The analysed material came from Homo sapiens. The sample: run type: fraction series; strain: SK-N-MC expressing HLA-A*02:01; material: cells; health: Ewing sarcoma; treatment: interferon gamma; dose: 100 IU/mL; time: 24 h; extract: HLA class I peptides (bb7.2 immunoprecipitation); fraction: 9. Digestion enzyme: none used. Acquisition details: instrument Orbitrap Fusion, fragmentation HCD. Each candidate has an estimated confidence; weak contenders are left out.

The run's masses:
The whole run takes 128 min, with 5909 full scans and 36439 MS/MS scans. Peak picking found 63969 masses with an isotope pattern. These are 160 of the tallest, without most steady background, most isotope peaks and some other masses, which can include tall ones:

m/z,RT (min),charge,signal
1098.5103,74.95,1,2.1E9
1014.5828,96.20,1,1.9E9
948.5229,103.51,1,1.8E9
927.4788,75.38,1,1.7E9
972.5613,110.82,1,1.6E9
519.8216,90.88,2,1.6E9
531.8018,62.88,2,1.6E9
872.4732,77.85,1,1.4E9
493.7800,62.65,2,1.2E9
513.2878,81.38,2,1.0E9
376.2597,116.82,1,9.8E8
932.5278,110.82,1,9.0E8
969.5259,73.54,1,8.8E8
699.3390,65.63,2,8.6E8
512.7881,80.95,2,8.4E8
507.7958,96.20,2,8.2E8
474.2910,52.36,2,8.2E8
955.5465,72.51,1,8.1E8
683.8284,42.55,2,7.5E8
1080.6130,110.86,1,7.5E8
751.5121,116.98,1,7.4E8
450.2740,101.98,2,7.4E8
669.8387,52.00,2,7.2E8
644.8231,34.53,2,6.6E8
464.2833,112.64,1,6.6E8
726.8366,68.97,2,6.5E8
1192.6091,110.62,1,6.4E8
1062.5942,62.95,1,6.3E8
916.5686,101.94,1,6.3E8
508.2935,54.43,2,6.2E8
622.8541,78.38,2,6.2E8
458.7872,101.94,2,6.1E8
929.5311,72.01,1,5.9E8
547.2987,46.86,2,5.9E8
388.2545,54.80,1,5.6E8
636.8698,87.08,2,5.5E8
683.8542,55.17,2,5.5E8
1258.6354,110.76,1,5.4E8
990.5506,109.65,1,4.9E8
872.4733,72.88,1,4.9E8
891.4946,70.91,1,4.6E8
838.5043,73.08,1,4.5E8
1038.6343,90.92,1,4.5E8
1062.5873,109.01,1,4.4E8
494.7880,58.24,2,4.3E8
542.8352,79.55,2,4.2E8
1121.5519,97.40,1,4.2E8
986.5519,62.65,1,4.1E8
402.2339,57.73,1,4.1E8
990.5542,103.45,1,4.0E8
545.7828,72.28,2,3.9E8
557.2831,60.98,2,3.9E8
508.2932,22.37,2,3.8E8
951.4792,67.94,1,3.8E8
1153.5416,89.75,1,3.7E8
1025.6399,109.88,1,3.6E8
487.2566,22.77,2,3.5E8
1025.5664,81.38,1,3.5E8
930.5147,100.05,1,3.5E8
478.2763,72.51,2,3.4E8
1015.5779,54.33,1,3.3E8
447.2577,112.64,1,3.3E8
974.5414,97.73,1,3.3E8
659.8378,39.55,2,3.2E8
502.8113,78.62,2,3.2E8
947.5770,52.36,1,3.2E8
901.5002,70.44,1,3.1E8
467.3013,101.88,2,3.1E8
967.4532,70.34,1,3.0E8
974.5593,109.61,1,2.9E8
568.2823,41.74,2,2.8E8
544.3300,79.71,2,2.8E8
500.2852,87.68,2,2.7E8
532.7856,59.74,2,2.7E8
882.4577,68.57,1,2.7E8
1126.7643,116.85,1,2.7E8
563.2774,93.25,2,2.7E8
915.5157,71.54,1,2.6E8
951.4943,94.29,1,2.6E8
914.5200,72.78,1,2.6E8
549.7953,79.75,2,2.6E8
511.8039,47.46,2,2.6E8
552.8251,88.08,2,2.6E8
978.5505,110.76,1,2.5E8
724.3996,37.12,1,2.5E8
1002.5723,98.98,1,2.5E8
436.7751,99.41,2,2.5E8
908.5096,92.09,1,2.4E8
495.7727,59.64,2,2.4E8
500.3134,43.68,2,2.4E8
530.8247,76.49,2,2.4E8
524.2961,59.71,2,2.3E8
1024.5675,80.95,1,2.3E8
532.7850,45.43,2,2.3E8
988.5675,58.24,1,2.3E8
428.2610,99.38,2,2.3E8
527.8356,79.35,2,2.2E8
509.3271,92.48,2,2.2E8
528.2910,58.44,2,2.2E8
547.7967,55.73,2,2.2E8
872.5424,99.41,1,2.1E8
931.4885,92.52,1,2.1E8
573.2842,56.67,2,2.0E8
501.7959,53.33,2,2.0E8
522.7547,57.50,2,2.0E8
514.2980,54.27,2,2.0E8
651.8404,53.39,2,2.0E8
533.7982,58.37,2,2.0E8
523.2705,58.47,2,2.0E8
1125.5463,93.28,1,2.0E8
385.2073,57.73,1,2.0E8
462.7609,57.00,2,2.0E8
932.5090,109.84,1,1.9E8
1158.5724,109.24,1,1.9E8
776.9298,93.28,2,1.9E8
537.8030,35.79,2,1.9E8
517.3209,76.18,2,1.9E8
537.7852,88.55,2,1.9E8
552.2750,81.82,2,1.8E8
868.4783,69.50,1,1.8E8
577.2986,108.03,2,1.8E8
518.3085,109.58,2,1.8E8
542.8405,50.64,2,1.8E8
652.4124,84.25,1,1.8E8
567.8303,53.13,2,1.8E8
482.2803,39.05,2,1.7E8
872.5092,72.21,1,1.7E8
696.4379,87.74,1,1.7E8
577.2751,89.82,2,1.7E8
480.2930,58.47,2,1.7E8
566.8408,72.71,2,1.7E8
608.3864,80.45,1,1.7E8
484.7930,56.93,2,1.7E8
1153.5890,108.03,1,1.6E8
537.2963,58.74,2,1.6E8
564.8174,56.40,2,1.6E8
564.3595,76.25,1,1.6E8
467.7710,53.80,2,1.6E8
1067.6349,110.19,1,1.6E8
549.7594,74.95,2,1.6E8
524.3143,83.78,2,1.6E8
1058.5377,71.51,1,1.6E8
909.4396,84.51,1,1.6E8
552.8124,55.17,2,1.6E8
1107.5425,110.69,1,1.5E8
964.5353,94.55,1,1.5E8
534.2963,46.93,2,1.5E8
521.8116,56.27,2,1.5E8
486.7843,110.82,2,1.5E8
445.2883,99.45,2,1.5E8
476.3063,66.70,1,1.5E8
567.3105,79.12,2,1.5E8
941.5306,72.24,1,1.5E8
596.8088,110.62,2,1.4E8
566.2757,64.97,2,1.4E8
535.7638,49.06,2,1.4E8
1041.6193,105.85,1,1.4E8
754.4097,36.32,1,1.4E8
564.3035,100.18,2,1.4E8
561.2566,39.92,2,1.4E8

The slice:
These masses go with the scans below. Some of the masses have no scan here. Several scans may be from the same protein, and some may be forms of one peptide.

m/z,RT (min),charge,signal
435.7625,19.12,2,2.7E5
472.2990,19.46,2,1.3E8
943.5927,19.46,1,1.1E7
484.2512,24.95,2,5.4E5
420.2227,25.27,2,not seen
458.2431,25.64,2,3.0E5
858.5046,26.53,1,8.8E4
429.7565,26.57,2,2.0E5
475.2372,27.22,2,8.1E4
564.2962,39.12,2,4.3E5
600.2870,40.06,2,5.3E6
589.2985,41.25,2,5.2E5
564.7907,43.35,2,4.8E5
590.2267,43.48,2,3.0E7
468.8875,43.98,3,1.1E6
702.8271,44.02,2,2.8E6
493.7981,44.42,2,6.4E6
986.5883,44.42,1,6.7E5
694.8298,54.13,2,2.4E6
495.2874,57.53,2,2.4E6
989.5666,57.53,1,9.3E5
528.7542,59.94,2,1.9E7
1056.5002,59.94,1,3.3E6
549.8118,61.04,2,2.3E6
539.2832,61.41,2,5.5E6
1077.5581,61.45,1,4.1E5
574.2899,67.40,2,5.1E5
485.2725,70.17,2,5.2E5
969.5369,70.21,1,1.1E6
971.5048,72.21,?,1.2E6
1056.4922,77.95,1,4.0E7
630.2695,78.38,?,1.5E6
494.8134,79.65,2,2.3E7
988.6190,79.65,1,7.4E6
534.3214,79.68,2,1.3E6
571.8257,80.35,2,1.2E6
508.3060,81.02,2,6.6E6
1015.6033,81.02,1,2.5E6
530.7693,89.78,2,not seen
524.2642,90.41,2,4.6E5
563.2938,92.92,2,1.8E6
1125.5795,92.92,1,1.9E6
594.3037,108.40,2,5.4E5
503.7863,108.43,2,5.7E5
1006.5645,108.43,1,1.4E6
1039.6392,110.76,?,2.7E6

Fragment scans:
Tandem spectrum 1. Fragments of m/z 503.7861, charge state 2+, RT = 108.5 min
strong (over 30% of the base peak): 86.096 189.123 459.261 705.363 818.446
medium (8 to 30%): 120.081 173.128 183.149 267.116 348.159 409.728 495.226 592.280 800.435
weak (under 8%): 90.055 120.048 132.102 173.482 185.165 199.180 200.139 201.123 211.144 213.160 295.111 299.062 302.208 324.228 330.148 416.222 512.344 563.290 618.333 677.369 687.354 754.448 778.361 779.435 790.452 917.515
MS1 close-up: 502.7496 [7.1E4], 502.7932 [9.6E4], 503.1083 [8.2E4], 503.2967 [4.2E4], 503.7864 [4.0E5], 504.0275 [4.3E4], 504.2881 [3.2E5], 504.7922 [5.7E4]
Leading candidate: SLM(ox)FPILVA
Confidence in the match: 99%
Annotated peaks:
imm. L/I 86.10
y1 90.06
imm. F 120.08
a2 173.13
int PI-CO 183.15
int LV-CO 185.17
y2 189.12
b2 201.12
int PI 211.14
int LV 213.16
int M(ox)F-CO 267.12
int M(ox)F 295.11
y3 302.21
int PIL 324.23
b3-H2O 330.15
b3 348.16
b4 495.23
y5 512.34
b5 592.28
a6 677.37
b6-H2O 687.35
b6 705.36
b7-CH4SO 754.45
a7 790.45
b7-H2O 800.44
b7 818.45
b8 917.52

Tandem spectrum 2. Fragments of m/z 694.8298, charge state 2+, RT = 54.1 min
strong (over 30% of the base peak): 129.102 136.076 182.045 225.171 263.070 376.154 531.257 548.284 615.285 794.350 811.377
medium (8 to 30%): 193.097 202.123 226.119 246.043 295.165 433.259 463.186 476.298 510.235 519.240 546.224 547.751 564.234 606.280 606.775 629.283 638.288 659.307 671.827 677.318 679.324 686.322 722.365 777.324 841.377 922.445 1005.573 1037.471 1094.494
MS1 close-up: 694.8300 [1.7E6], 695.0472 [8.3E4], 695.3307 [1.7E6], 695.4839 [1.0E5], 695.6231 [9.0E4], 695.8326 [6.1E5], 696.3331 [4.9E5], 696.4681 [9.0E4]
Leading candidate: RIYDMDKDGYI
Confidence in the match: 99%
Annotated peaks:
imm. Y 136.08
y2 295.17
b3 433.26
b8-H2O++ 510.24
b8++ 519.24
b4-NH3 531.26
b9++ 547.75
b4 548.28
b10++ 629.28
b5 679.32
precursor-NH3++ 686.32
b6-NH3 777.32
b6 794.35
y7 841.38
b7 922.45
b8 1037.47
b9 1094.49

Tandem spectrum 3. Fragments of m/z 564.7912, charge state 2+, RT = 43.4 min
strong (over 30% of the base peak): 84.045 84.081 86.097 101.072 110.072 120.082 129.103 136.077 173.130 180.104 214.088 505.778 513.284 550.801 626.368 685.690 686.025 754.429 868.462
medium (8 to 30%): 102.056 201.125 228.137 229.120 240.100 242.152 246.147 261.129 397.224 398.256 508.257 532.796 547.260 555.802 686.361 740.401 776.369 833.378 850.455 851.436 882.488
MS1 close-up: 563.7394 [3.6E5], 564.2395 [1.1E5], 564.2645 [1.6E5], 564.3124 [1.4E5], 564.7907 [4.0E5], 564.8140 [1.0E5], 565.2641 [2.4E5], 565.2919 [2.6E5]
Leading candidate: LM(ox)QTELHQL
Confidence in the match: 99%
Annotated peaks:
imm. E-H2O 84.05
imm. L/I 86.10
imm. Q 101.07
imm. E 102.06
imm. H 110.07
y2-H2O 242.15
b2 261.13
y3 397.22
y8++ 508.26
precursor-CH4SO++ 532.80
y6 740.40
y7-H2O 850.46
y7-NH3 851.44
y7 868.46

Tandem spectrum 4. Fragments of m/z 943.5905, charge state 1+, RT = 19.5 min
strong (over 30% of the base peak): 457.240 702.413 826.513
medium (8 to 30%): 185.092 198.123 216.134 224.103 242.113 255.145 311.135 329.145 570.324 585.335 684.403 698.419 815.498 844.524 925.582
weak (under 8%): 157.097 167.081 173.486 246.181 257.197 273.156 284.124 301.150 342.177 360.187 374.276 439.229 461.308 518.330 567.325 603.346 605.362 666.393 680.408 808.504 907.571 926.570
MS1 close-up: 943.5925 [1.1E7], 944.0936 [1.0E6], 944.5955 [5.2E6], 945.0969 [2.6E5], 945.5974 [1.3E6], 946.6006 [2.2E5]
Leading candidate: KLPSGSKKV
Confidence in the match: 99%
Annotated peaks:
int PS-CO 157.10
int PS-H2O 167.08
int PS 185.09
int SK-H2O 198.12
int SK 216.13
int PSG-H2O 224.10
int PSG 242.11
y2 246.18
int GSK-H2O 255.15
int KK 257.20
int GSK 273.16
int PSGS 329.15
int SGSK 360.19
y3 374.28
int PSGSK 457.24
y4 461.31
y5 518.33
b6 570.32
int PSGSKK 585.34
y6 605.36
b7-H2O 680.41
y7-H2O 684.40
b7 698.42
y7 702.41
b8-H2O 808.50
y8 815.50
b8 826.51
precursor-H2O 925.58
precursor-NH3 926.57

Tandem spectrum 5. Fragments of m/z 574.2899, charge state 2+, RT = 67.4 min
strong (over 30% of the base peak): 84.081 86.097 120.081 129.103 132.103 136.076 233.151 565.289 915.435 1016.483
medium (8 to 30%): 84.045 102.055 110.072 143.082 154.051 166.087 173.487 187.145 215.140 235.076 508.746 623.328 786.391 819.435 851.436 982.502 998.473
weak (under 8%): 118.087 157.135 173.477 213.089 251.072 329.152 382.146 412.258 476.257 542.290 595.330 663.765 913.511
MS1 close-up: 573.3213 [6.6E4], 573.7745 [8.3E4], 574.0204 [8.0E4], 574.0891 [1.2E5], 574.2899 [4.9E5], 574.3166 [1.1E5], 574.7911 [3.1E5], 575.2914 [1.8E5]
Leading candidate: KLSM(ox)FYETL
Confidence in the match: 99%
Annotated peaks:
imm. E-H2O 84.05
imm. K-NH3 84.08
imm. L/I 86.10
imm. E 102.06
imm. F 120.08
y1 132.10
imm. Y 136.08
y2-H2O 215.14
y2 233.15
int SM(ox) 235.08
int SM(ox)F 382.15
b4-CH4SO 412.26
b4 476.26
b8++ 508.75
precursor-CH4SO++ 542.29
precursor-H2O++ 565.29
a5 595.33
b5 623.33
b6 786.39
b7-CH4SO 851.44
b7 915.44
b8-H2O 998.47
b8 1016.48

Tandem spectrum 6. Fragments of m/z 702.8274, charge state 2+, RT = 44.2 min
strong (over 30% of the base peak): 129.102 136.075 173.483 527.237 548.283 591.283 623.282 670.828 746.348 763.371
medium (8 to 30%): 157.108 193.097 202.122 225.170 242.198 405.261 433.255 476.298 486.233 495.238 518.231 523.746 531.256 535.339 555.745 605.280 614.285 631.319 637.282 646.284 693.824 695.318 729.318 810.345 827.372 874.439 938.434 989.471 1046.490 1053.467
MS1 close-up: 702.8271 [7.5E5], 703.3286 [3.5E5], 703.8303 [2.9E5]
Compared with scan 2, the neutral mass is about 16.00 Da heavier. The peaks in common include scan 2's b3 and b4. Moved by the same mass, divided by the ion's charge: that scan's b5 to 695.32, b6 to 810.35, b7 to 938.43, b8 to 1053.47, b8++ to 527.24.
Leading candidate: RIYDM(ox)DKDGYI
Confidence in the match: 99%
Annotated peaks:
imm. Y 136.08
a2 242.20
a3 405.26
b3 433.26
b8-H2O++ 518.23
b8++ 527.24
b4-NH3 531.26
b4 548.28
b9++ 555.75
b5-CH4SO 631.32
b10++ 637.28
precursor-CH4SO++ 670.83
precursor-H2O++ 693.82
b5 695.32
b6-CH4SO 746.35
b6 810.35
b7-CH4SO 874.44
b7 938.43
b8-CH4SO 989.47
b9-CH4SO 1046.49
b8 1053.47

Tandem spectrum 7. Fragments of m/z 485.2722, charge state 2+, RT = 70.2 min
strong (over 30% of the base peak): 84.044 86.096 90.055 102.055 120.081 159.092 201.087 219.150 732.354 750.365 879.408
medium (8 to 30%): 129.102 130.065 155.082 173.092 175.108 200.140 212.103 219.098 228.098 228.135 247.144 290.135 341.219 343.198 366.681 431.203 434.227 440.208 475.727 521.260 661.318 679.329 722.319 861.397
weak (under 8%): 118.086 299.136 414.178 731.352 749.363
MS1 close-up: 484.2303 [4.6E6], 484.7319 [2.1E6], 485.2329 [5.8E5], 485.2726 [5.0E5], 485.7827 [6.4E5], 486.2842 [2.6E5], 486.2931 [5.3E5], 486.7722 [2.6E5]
Leading candidate: NLLATNPNL
Confidence in the match: 90%
Annotated peaks:
imm. L/I 86.10
a2 200.14
b2 228.14
b3 341.22
y3 343.20
y4-NH3 440.21

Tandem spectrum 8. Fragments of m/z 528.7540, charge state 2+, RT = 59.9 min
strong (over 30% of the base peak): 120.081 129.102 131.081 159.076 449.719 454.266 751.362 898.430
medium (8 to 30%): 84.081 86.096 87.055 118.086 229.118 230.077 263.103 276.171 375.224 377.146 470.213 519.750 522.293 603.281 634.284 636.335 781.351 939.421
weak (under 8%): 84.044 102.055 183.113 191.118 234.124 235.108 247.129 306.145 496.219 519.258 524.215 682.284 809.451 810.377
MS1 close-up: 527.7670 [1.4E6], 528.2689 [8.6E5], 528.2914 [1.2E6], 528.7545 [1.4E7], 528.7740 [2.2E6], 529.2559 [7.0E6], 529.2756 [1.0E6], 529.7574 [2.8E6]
Leading candidate: SAFDNFKEV
Confidence in the match: 99%
Annotated peaks:
imm. E-H2O 84.04
imm. K-NH3 84.08
imm. N 87.06
imm. E 102.06
y1 118.09
imm. F 120.08
a2 131.08
b2 159.08
y2-H2O 229.12
int DN 230.08
int FD-CO 235.11
y2 247.13
int FD 263.10
int FK 276.17
b3 306.15
y3 375.22
int FDN 377.15
y7++ 449.72
b8++ 470.21
int NFKE 519.26
precursor-H2O++ 519.75
y4 522.29
int FDNF 524.22
y5 636.34
b6 682.28
y6 751.36
b7 810.38
y7 898.43
b8 939.42

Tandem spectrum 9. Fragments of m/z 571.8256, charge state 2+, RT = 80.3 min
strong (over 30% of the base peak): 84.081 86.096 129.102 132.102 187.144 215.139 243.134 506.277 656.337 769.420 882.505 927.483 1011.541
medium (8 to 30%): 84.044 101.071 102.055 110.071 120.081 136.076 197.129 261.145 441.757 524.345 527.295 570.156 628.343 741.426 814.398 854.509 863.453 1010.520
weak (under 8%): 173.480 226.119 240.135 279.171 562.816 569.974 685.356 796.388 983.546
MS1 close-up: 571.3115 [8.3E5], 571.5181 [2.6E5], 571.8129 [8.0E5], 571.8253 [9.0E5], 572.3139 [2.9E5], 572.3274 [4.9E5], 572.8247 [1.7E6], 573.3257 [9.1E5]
Leading candidate: RQIEELLEL
Confidence in the match: 90%
Lower-ranked matches: LGRDDVLLEL - 10%
Annotated peaks for the leading candidate:
imm. E-H2O 84.04
imm. L/I 86.10
imm. Q 101.07
imm. E 102.06
y1 132.10
y2-H2O 243.13
y2 261.15
b7++ 441.76
b8++ 506.28
b4 527.30
precursor-H2O++ 562.82
a5 628.34
b5 656.34
a6 741.43
b6 769.42
a7 854.51
b7 882.51
a8 983.55
b8 1011.54
Probably mixed in: TLLEKDYFL (2+, m/z 571.31): b2 215.14, y2 279.17, y5 685.36, y6 814.40, b7 863.45, y7 927.48, b8 1010.52

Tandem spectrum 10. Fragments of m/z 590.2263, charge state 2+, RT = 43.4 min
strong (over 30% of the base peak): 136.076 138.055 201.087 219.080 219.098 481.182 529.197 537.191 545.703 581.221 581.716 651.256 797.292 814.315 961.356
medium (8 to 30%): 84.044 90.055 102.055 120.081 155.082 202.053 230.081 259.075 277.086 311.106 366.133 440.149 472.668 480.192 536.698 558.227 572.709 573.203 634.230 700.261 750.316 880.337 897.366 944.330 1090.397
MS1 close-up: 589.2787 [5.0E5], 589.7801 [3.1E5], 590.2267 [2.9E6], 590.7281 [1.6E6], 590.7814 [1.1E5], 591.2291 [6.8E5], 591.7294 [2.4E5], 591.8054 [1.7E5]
Leading candidate: unidentified

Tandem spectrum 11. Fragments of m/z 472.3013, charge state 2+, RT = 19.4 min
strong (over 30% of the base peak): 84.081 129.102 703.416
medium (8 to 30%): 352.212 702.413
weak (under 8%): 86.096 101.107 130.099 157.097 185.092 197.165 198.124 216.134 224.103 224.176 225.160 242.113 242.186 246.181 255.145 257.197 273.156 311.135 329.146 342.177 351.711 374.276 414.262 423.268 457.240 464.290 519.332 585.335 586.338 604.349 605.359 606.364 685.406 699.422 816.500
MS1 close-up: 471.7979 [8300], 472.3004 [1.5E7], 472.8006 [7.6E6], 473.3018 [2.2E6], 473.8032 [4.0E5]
Same neutral mass as scan 4, at another charge and at about the same time. The peaks in common include scan 4's y2, y3, y6 and y7.
Leading candidate: KLPSGSKKV
Confidence in the match: 90%
Annotated peaks:
imm. K-NH3 84.08
imm. L/I 86.10
a1 101.11
b2-H2O 224.18
b2-NH3 225.16
b2 242.19
y2 246.18
y7++ 351.71
y3 374.28
y6 605.36
y7 702.41

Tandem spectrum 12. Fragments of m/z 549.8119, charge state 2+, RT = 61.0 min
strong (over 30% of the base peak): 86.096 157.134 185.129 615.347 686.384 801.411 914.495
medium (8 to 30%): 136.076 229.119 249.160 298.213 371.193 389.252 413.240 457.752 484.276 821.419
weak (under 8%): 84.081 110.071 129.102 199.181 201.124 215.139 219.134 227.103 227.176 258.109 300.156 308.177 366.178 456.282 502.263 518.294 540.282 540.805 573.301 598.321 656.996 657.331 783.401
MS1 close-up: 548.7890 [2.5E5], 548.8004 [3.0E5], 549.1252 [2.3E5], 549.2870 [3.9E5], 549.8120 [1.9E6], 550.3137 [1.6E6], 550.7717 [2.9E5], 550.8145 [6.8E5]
Leading candidate: ALLDAPERTL
Confidence in the match: 99%
Annotated peaks:
imm. L/I 86.10
a2 157.13
b2 185.13
int LL-CO 199.18
int LD-CO 201.12
y2-H2O 215.14
int PE 227.10
int LL 227.18
int LD 229.12
b3 298.21
int LDA 300.16
y5++ 308.18
y3 389.25
b4 413.24
a5 456.28
y8++ 457.75
b5 484.28
y4 518.29
precursor-H2O++ 540.81
y5-NH3 598.32
y5 615.35
y6 686.38
y7-H2O 783.40
y7 801.41
y8 914.50

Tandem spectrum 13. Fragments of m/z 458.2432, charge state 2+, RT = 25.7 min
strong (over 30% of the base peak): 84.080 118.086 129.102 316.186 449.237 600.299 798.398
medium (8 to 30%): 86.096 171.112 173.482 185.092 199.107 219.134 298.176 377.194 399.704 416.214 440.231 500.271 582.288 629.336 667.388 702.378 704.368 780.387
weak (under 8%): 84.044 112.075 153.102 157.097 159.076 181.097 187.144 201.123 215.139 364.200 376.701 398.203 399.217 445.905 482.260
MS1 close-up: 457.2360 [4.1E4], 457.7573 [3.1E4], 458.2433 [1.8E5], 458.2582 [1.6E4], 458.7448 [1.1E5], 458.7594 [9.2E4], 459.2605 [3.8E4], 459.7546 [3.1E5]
Leading candidate: KSAEPSPTV
Confidence in the match: 99%
Annotated peaks:
imm. E-H2O 84.04
imm. K-NH3 84.08
y1 118.09
int PS-CO 157.10
int SA 159.08
int PS 185.09
b2-NH3 199.11
y2-H2O 201.12
y2 219.13
y3-H2O 298.18
y3 316.19
b4-H2O 398.20
b8++ 399.70
b4 416.21
precursor-H2O++ 449.24
y5-H2O 482.26
y5 500.27
b6-H2O 582.29
b6 600.30
b8-H2O 780.39
b8 798.40

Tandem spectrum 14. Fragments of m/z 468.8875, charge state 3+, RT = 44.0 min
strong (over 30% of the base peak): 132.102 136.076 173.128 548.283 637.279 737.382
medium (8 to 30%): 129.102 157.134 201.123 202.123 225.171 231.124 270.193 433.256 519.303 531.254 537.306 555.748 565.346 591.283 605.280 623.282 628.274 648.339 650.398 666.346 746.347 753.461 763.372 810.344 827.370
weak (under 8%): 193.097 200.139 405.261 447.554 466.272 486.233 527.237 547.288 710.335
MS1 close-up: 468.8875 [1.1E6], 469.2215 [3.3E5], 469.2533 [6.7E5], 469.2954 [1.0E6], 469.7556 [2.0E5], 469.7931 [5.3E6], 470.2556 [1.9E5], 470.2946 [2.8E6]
The same neutral mass as scan 6, at another charge and at about the same time. The peaks in common include scan 6's b3, b4, b6, b8++, b9++ and b10++.
Leading candidate: RIYDM(ox)DKDGYI
Confidence in the match: 99%
Annotated peaks:
y1 132.10
imm. Y 136.08
b2 270.19
a3 405.26
b3 433.26
precursor-CH4SO+++ 447.55
b8++ 527.24
b4-NH3 531.25
b4 548.28
b9++ 555.75
b10-H2O++ 628.27
b10++ 637.28
y6 710.34
b6-CH4SO 746.35
b6 810.34

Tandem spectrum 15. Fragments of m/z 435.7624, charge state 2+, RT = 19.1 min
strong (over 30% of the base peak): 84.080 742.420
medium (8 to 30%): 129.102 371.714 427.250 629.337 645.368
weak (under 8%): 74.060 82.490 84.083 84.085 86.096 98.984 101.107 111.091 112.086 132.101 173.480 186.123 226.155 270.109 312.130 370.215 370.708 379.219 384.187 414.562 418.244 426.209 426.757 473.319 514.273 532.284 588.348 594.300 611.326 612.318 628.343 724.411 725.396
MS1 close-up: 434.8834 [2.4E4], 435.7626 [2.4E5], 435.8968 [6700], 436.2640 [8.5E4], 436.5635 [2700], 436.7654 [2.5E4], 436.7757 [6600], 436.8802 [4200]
Leading candidate: KPGDRGKL
Confidence in the match: 98%
Annotated peaks:
imm. K-NH3 84.08
imm. L/I 86.10
a1 101.11
imm. R-NH3 112.09
y1 132.10
int GK 186.12
b2 226.16
int PGD 270.11
b7++ 370.22
y7++ 371.71
int PGDR 426.21
precursor-H2O++ 426.76
precursor-NH3++ 427.25
y4 473.32
y5 588.35
b6-NH3 594.30
b6 611.33
y6-NH3 628.34
y6 645.37
y7-H2O 724.41
y7-NH3 725.40
y7 742.42

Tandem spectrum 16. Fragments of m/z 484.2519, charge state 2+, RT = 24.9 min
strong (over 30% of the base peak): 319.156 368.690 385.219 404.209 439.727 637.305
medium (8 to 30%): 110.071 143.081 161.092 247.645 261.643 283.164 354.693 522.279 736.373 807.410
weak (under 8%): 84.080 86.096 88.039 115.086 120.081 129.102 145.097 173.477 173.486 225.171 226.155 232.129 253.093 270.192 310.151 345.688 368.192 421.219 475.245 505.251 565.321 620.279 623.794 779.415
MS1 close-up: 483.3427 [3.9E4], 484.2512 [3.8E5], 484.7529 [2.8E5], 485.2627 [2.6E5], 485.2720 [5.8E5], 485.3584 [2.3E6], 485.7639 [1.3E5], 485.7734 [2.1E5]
Leading candidate: RLDHDVAAA
Confidence in the match: 99%
Annotated peaks:
imm. L/I 86.10
imm. D 88.04
imm. H 110.07
y2-H2O 143.08
y2 161.09
y3 232.13
int DH 253.09
b4++ 261.64
b2 270.19
b5-H2O++ 310.15
b5++ 319.16
b3-NH3 368.19
b6++ 368.69
b3 385.22
b7++ 404.21
b8++ 439.73
precursor-H2O++ 475.25
b4-NH3 505.25
b4 522.28
b5-NH3 620.28
b5 637.31
b6 736.37
a7 779.42
b7 807.41

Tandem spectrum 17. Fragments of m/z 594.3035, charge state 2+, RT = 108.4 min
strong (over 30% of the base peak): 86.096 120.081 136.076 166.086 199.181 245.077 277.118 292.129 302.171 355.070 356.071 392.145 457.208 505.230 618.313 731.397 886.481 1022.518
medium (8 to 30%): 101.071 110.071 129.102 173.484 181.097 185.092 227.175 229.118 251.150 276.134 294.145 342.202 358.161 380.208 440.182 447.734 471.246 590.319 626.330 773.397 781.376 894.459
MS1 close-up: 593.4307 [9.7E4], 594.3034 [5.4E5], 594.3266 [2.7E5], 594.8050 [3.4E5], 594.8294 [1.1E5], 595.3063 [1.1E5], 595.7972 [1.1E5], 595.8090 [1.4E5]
Leading candidate: IIDEFIYQF
Confidence in the match: 99%
Annotated peaks:
imm. L/I 86.10
imm. Q 101.07
imm. F 120.08
imm. Y 136.08
y1 166.09
a2 199.18
b2 227.18
int ID 229.12
int DE 245.08
y2-H2O 276.13
y2-NH3 277.12
int YQ 292.13
y2 294.15
b3 342.20
int IDE 358.16
int DEF 392.15
y3-NH3 440.18
y3 457.21
b4 471.25
int IDEF 505.23
a5 590.32
b5 618.31
b6 731.40
b7 894.46
b8 1022.52
Probably mixed in: HLFIDFLPSV (2+, m/z 594.33): b2 251.15, y3 302.17, b5 626.33, b6 773.40, b7 886.48

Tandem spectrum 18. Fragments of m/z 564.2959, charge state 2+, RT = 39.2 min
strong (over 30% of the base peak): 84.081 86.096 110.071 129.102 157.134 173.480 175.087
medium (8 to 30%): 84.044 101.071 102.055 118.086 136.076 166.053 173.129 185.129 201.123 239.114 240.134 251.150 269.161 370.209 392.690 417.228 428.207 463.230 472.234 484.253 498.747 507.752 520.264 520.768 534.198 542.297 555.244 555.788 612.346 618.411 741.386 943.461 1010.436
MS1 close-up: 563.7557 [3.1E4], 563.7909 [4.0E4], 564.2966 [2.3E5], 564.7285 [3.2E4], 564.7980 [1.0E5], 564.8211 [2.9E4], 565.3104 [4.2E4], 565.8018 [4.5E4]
Leading candidate: none found

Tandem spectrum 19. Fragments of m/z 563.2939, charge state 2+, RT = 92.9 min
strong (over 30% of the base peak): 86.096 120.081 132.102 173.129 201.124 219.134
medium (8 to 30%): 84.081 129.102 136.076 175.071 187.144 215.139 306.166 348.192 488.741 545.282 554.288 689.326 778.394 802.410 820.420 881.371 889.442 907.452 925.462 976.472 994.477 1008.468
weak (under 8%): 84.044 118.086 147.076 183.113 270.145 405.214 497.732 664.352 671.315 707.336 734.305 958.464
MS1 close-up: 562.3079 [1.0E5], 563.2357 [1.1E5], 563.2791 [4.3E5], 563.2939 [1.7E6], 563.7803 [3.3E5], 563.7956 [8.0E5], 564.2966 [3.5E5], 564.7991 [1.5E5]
Leading candidate: SLFGGTSGLSSL
Confidence in the match: 99%
Annotated peaks:
imm. L/I 86.10
imm. F 120.08
y1 132.10
int SS-CO 147.08
a2 173.13
int SS 175.07
b2-H2O 183.11
b2 201.12
y2 219.13
y3 306.17
b3 348.19
b4 405.21
precursor-H2O++ 554.29
y7 664.35
b8-H2O 689.33
b8 707.34
y9 778.39
b9-H2O 802.41
b9 820.42
b10-H2O 889.44
b10 907.45
y10 925.46
b11-H2O 976.47
b11 994.48

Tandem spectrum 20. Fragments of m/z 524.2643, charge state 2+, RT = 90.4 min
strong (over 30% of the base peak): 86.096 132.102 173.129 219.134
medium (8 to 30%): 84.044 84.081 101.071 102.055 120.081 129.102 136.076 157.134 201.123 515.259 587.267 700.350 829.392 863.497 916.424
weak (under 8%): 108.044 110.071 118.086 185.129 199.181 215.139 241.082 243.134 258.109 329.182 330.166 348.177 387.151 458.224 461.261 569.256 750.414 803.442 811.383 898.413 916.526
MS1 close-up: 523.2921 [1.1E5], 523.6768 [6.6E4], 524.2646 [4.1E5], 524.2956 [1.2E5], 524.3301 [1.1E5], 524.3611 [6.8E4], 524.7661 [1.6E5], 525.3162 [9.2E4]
Leading candidate: SLQEELESL
Confidence in the match: 99%
Annotated peaks:
imm. E-H2O 84.04
imm. L/I 86.10
imm. Q 101.07
imm. E 102.06
y1 132.10
a2 173.13
b2 201.12
int EL-CO 215.14
y2 219.13
int EL 243.13
int QE 258.11
b3 329.18
y3-H2O 330.17
y3 348.18
int QEE 387.15
b4 458.22
y4 461.26
precursor-H2O++ 515.26
b5-H2O 569.26
b5 587.27
b6 700.35
b7-H2O 811.38
b7 829.39
b8-H2O 898.41
b8 916.42

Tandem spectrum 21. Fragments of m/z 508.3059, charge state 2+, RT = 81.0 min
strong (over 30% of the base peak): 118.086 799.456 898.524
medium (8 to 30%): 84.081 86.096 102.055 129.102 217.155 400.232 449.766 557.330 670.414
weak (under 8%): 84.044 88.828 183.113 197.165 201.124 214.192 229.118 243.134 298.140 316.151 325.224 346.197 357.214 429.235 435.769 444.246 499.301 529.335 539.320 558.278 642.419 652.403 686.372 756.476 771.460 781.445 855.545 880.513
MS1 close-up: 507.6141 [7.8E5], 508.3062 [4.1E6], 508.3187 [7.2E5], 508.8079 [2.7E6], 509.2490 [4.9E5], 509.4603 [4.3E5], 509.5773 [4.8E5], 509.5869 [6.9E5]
Leading candidate: KIDSILEVV
Confidence in the match: 99%
Annotated peaks:
imm. E-H2O 84.04
imm. K-NH3 84.08
imm. L/I 86.10
imm. E 102.06
y1 118.09
int SI-H2O 183.11
int SI 201.12
a2 214.19
y2 217.16
int ID 229.12
int LE 243.13
int IDS-H2O 298.14
int IDS 316.15
y3 346.20
b3 357.21
b7++ 400.23
int IDSI 429.24
b4 444.25
b8++ 449.77
precursor-H2O++ 499.30
a5 529.34
b5-H2O 539.32
b5 557.33
a6 642.42
b6-H2O 652.40
b6 670.41
a7 771.46
b7-H2O 781.45
b7 799.46
b8-H2O 880.51
b8 898.52

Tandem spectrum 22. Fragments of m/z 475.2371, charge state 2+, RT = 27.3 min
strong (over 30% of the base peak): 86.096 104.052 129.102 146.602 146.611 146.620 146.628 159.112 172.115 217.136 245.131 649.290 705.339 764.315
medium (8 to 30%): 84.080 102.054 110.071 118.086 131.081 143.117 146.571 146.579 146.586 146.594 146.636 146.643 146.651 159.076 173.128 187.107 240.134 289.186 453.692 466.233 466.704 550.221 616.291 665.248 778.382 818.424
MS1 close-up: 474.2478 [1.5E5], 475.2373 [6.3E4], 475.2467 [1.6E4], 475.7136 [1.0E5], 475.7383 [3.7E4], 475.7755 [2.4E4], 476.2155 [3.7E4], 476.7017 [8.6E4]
Leading candidate: MLSAEEKAA
Confidence in the match: 90%
Annotated peaks:
imm. K-NH3 84.08
imm. L/I 86.10
imm. E 102.05
imm. M 104.05
a2 217.14
b2 245.13
y3 289.19
precursor-H2O++ 466.23
y7 705.34
y8 818.42

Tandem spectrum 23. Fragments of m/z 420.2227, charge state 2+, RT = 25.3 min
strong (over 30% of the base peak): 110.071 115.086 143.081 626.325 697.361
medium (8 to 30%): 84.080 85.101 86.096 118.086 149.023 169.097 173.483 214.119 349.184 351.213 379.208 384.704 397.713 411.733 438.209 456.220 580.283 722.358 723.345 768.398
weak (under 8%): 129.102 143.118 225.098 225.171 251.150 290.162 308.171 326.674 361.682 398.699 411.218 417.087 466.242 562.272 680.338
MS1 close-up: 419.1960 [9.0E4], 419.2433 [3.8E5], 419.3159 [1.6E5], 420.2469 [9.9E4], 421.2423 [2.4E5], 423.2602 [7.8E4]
Leading candidate: AAAGLHSNV
Confidence in the match: 99%
Annotated peaks:
imm. L/I 86.10
imm. H 110.07
a2 115.09
y1 118.09
b2 143.08
b3 214.12
int HS 225.10
int LH 251.15
int GLH 308.17
y7++ 349.18
b8++ 361.68
int AGLH 379.21
y8++ 384.70
precursor-H2O++ 411.22
y4-H2O 438.21
y4 456.22
y6 626.33
y7-NH3 680.34
y7 697.36
b8 722.36
y8 768.40

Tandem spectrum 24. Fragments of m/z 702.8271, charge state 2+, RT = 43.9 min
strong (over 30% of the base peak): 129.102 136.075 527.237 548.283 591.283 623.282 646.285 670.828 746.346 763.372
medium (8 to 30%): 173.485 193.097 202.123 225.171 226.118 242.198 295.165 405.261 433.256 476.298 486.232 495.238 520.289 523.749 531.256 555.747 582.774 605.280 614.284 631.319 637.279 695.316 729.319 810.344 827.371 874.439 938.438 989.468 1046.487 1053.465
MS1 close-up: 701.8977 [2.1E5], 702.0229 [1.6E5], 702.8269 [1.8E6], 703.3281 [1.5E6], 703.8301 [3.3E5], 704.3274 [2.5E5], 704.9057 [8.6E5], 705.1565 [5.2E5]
The same precursor as scan 6 and at about the same time. Recurring here: scan 6's b4, b5, b6, b7, b8, b8++, b9++ and b10++.
Leading candidate: RIYDM(ox)DKDGYI
Confidence in the match: 99%
Annotated peaks:
imm. Y 136.08
a2 242.20
y2 295.17
a3 405.26
b3 433.26
a4 520.29
b8++ 527.24
b4-NH3 531.26
b4 548.28
b9++ 555.75
b5-CH4SO 631.32
b10++ 637.28
precursor-CH4SO++ 670.83
b5 695.32
b6-CH4SO 746.35
b6 810.34
b7-CH4SO 874.44
b7 938.44
b8-CH4SO 989.47
b9-CH4SO 1046.49
b8 1053.47

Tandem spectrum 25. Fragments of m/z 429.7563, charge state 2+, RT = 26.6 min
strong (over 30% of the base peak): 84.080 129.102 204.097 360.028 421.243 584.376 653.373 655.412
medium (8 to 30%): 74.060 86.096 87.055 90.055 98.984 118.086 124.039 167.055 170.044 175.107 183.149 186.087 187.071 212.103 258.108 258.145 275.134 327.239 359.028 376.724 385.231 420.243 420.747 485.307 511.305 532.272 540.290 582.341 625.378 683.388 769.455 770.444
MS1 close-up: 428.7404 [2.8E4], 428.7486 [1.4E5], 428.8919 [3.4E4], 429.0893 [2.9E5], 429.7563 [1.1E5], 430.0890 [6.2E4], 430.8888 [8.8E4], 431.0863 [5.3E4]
Leading candidate: KVVTGVANA
Confidence in the match: 99%
Annotated peaks:
imm. T 74.06
imm. K-NH3 84.08
imm. N 87.06
y1 90.06
y2-H2O 186.09
y2-NH3 187.07
y2 204.10
y3-NH3 258.11
int VTG 258.15
y3 275.13
b3 327.24
b8++ 385.23
precursor-H2O++ 420.75
precursor-NH3++ 421.24
b5 485.31
y6 532.27
b6 584.38
b7 655.41
b8 769.46

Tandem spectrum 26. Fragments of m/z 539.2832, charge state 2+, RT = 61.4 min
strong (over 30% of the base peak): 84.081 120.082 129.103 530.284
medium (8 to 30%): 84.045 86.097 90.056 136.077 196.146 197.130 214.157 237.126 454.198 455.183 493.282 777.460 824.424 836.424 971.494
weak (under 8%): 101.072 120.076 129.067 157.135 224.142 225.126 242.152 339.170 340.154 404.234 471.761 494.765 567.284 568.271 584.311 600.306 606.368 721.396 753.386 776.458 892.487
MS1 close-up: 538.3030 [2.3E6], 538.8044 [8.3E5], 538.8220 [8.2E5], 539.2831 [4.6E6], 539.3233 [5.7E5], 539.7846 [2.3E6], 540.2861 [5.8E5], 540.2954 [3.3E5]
Leading candidate: QLDDLKGAFA
Confidence in the match: 99%
Annotated peaks:
imm. Q-NH3 84.05
imm. K-NH3 84.08
imm. L/I 86.10
y1 90.06
a1 101.07
imm. F 120.08
int GA 129.07
a2 214.16
b2-H2O 224.14
b2-NH3 225.13
y2 237.13
b2 242.15
b3-H2O 339.17
b3-NH3 340.15
int KGAF 404.23
b4-H2O 454.20
b4-NH3 455.18
y5 493.28
b9++ 494.77
precursor-H2O++ 530.28
b5-H2O 567.28
b5-NH3 568.27
y6 606.37
y7 721.40
b7-NH3 753.39
b8-NH3 824.42
y8 836.42
b9-NH3 971.49

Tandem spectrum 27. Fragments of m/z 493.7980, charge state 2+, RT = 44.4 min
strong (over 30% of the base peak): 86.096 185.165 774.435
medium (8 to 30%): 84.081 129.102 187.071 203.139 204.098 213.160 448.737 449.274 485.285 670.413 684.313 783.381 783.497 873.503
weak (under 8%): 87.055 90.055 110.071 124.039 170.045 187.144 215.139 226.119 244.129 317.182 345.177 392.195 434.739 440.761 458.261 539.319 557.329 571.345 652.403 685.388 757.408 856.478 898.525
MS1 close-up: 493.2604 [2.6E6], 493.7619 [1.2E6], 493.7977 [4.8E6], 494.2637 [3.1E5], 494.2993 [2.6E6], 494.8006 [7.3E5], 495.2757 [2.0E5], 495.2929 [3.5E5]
Leading candidate: IVDKTIINA
Confidence in the match: 98%
Annotated peaks:
imm. K-NH3 84.08
imm. L/I 86.10
imm. N 87.06
y1 90.06
a2 185.17
y2-NH3 187.07
int TI-CO 187.14
y2 204.10
b2 213.16
int TI 215.14
int DK 244.13
y3 317.18
int DKT 345.18
b8-NH3++ 440.76
b8++ 449.27
int DKTI 458.26
precursor-NH3++ 485.29
b5-H2O 539.32
b5 557.33
b6-H2O 652.40
b6 670.41
y7-NH3 757.41
y7 774.44
b7 783.50
y8-NH3 856.48
y8 873.50

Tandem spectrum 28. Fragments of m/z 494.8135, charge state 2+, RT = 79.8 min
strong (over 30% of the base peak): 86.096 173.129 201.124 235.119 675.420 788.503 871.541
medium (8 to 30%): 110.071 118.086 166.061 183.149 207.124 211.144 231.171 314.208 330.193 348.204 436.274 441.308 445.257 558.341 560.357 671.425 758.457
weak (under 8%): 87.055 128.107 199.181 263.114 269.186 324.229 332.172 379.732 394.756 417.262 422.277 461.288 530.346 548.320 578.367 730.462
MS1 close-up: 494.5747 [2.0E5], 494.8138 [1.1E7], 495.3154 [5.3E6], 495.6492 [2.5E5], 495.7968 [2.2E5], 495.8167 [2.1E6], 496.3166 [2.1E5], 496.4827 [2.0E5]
Leading candidate: SLLPHPIIV
Confidence in the match: 99%
Annotated peaks:
imm. L/I 86.10
imm. H 110.07
y1 118.09
a2 173.13
int LP-CO 183.15
b2 201.12
int PH-CO 207.12
int LP 211.14
y2 231.17
int PH 235.12
b3 314.21
int LLP 324.23
int PHP 332.17
int LPH 348.20
b7++ 379.73
y7++ 394.76
b8++ 436.27
y4 441.31
int LPHP 445.26
int LLPH 461.29
b5 548.32
int PHPII 558.34
y5 578.37
y6 675.42
a7 730.46
b7 758.46
y7 788.50
b8 871.54

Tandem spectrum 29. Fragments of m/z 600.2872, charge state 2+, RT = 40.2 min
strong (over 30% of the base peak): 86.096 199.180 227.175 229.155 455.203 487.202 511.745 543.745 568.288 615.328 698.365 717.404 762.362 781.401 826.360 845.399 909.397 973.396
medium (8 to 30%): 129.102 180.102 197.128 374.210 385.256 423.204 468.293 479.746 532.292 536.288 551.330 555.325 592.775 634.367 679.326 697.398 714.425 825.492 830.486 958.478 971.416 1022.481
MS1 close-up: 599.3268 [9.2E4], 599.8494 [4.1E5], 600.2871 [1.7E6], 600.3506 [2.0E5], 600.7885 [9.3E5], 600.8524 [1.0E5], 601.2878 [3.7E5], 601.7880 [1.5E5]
Leading candidate: none found

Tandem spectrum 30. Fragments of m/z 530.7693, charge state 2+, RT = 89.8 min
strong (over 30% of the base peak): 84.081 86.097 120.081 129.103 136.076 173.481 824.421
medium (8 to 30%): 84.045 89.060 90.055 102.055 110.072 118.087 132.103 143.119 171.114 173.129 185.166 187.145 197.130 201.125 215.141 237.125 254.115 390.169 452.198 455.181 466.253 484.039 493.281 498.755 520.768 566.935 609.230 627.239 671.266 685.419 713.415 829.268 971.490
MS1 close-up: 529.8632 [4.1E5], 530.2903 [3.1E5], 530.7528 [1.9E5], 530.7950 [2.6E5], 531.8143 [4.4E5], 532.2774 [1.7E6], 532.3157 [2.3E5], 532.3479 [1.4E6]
Against scan 26, this peptide measures about 17.03 Da lighter. The peaks in common include scan 26's y1, y2 and y5.
Leading candidate: (pyro)-QLDDLKGAFA
Confidence in the match: 90%
Annotated peaks:
a1 84.05
imm. K-NH3 84.08
imm. L/I 86.10
y1 90.06
imm. F 120.08
a2 197.13
y2 237.13
b4 455.18
y9-H2O++ 466.25
y5 493.28
b8 824.42
b9 971.49

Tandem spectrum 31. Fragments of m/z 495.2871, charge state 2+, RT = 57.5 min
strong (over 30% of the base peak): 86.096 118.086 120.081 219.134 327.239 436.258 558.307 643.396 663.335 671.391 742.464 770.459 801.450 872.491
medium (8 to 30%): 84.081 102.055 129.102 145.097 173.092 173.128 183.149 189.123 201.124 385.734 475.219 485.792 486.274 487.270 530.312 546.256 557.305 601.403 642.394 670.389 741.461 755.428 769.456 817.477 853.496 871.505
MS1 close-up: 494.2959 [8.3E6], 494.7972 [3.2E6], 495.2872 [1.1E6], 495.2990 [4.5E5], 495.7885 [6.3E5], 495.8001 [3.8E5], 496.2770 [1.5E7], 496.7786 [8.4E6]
Leading candidate: KVVPTFEAV
Confidence in the match: 90%
Annotated peaks:
imm. K-NH3 84.08
imm. E 102.06
y1 118.09
imm. F 120.08
y2 189.12
b3 327.24
int PTFE 475.22
int PTFEA 546.26
y6 663.34
b7 801.45
b8 872.49

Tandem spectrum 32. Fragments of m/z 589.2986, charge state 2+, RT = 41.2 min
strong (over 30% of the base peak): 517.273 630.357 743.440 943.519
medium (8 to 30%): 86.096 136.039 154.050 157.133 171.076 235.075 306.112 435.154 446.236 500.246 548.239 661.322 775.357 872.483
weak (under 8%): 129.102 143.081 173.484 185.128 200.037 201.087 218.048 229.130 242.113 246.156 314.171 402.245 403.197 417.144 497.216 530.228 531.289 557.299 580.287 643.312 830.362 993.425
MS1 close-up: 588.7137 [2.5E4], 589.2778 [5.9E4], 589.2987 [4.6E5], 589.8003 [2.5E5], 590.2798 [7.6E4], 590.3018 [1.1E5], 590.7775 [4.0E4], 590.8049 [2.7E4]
Leading candidate: SM(ox)AELLPSSRA
Confidence in the match: 99%
Annotated peaks:
imm. L/I 86.10
b2-CH4SO 171.08
int AE 201.09
y2-NH3 229.13
b2 235.08
b3-CH4SO 242.11
y2 246.16
b3 306.11
int AEL 314.17
y4-NH3 403.20
b4-H2O 417.14
b4 435.15
y5-NH3 500.25
y5 517.27
b5-H2O 530.23
b5 548.24
precursor-CH4SO++ 557.30
precursor-H2O++ 580.29
y6 630.36
b6-H2O 643.31
b6 661.32
y7 743.44
y8 872.48
y9 943.52

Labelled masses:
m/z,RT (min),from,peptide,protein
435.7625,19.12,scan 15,KPGDRGKL,RPL8
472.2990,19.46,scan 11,KLPSGSKKV,RPL8
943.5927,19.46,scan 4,KLPSGSKKV,RPL8
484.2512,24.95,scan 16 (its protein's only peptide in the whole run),RLDHDVAAA,BLOC1S3 (rests on one peptide)
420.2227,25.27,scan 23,AAAGLHSNV,ANAPC7
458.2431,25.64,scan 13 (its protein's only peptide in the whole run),KSAEPSPTV,PXN (rests on one peptide)
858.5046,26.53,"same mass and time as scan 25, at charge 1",KVVTGVANA,"Hemoglobin fetal subunit beta (P02081) of Bos taurus (or a close relative), a contaminant"
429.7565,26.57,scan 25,KVVTGVANA,"Hemoglobin fetal subunit beta (P02081) of Bos taurus (or a close relative), a contaminant"
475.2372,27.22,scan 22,MLSAEEKAA,"Hemoglobin fetal subunit beta (P02081) of Bos taurus (or a close relative), a contaminant"
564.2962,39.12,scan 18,not assigned,-
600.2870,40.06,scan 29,not assigned,-
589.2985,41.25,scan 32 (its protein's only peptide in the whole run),SM(ox)AELLPSSRA,ZNF862 (rests on one peptide)
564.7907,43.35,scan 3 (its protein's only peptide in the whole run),LM(ox)QTELHQL,TMEM268 (rests on one peptide)
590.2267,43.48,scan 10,not assigned,-
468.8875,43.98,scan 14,RIYDM(ox)DKDGYI,PPP3R1
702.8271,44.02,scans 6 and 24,RIYDM(ox)DKDGYI,PPP3R1
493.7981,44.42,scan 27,IVDKTIINA,PPP3R1
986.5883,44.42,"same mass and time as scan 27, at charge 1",IVDKTIINA,PPP3R1
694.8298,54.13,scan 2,RIYDMDKDGYI,PPP3R1
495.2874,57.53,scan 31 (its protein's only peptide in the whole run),KVVPTFEAV,HAUS5 (rests on one peptide)
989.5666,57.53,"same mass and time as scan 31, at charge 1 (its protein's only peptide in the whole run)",KVVPTFEAV,HAUS5 (rests on one peptide)
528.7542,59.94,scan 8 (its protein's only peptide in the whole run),SAFDNFKEV,FMNL2 (rests on one peptide)
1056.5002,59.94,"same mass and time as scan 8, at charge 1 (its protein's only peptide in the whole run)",SAFDNFKEV,FMNL2 (rests on one peptide)
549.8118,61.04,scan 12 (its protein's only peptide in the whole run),ALLDAPERTL,GLI2 (rests on one peptide)
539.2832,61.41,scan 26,QLDDLKGAFA,"Hemoglobin fetal subunit beta (P02081) of Bos taurus (or a close relative), a contaminant"
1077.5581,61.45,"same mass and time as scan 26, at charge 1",QLDDLKGAFA,"Hemoglobin fetal subunit beta (P02081) of Bos taurus (or a close relative), a contaminant"
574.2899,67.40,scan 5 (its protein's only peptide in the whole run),KLSM(ox)FYETL,PATJ (rests on one peptide)
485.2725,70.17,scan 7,NLLATNPNL,HECTD4
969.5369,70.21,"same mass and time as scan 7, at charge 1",NLLATNPNL,HECTD4
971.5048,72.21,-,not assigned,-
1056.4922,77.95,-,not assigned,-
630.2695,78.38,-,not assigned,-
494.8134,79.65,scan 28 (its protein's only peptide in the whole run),SLLPHPIIV,TBC1D8 (rests on one peptide)
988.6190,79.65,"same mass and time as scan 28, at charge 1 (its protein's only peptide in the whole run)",SLLPHPIIV,TBC1D8 (rests on one peptide)
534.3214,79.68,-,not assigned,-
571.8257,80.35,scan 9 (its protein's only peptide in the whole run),RQIEELLEL,RRP1 (rests on one peptide)
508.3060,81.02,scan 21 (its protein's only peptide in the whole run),KIDSILEVV,PALS2 (rests on one peptide)
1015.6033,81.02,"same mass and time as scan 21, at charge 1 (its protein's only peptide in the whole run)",KIDSILEVV,PALS2 (rests on one peptide)
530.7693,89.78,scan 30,(pyro)-QLDDLKGAFA,"Hemoglobin fetal subunit beta (P02081) of Bos taurus (or a close relative), a contaminant"
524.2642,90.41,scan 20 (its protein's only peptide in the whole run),SLQEELESL,TAF7 (rests on one peptide)
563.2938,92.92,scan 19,SLFGGTSGLSSL,HECTD4
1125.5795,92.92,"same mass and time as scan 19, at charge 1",SLFGGTSGLSSL,HECTD4
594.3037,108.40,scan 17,IIDEFIYQF,EIF3L
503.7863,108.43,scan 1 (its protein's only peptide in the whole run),SLM(ox)FPILVA,MLEC (rests on one peptide)
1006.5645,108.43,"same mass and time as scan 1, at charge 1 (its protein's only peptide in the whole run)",SLM(ox)FPILVA,MLEC (rests on one peptide)
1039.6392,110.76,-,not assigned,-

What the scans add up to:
- Scans 2, 6, 14, 24 and 27: 2 peptides of Calcineurin subunit B type 1 (PPP3R1, P63098). These scans cover residues 97-107 and 132-140 of its 170 residues.
- Scans 4, 11 and 15: 2 peptides of Large ribosomal subunit protein uL2 (RPL8, P62917). These scans cover residues 119-126 and 149-157 of its 257 residues.
- Scans 7 and 19: 2 peptides of Probable E3 ubiquitin-protein ligase HECTD4 (HECTD4, Q9Y4D8). These scans cover residues 156-167 and 241-249 of its 3996 residues.
- Scans 22, 25, 26 and 30: 3 peptides of Hemoglobin fetal subunit beta (P02081, Bos taurus), a common contaminant. These scans cover residues 1-9, 76-85 and 131-139 of its 145 residues.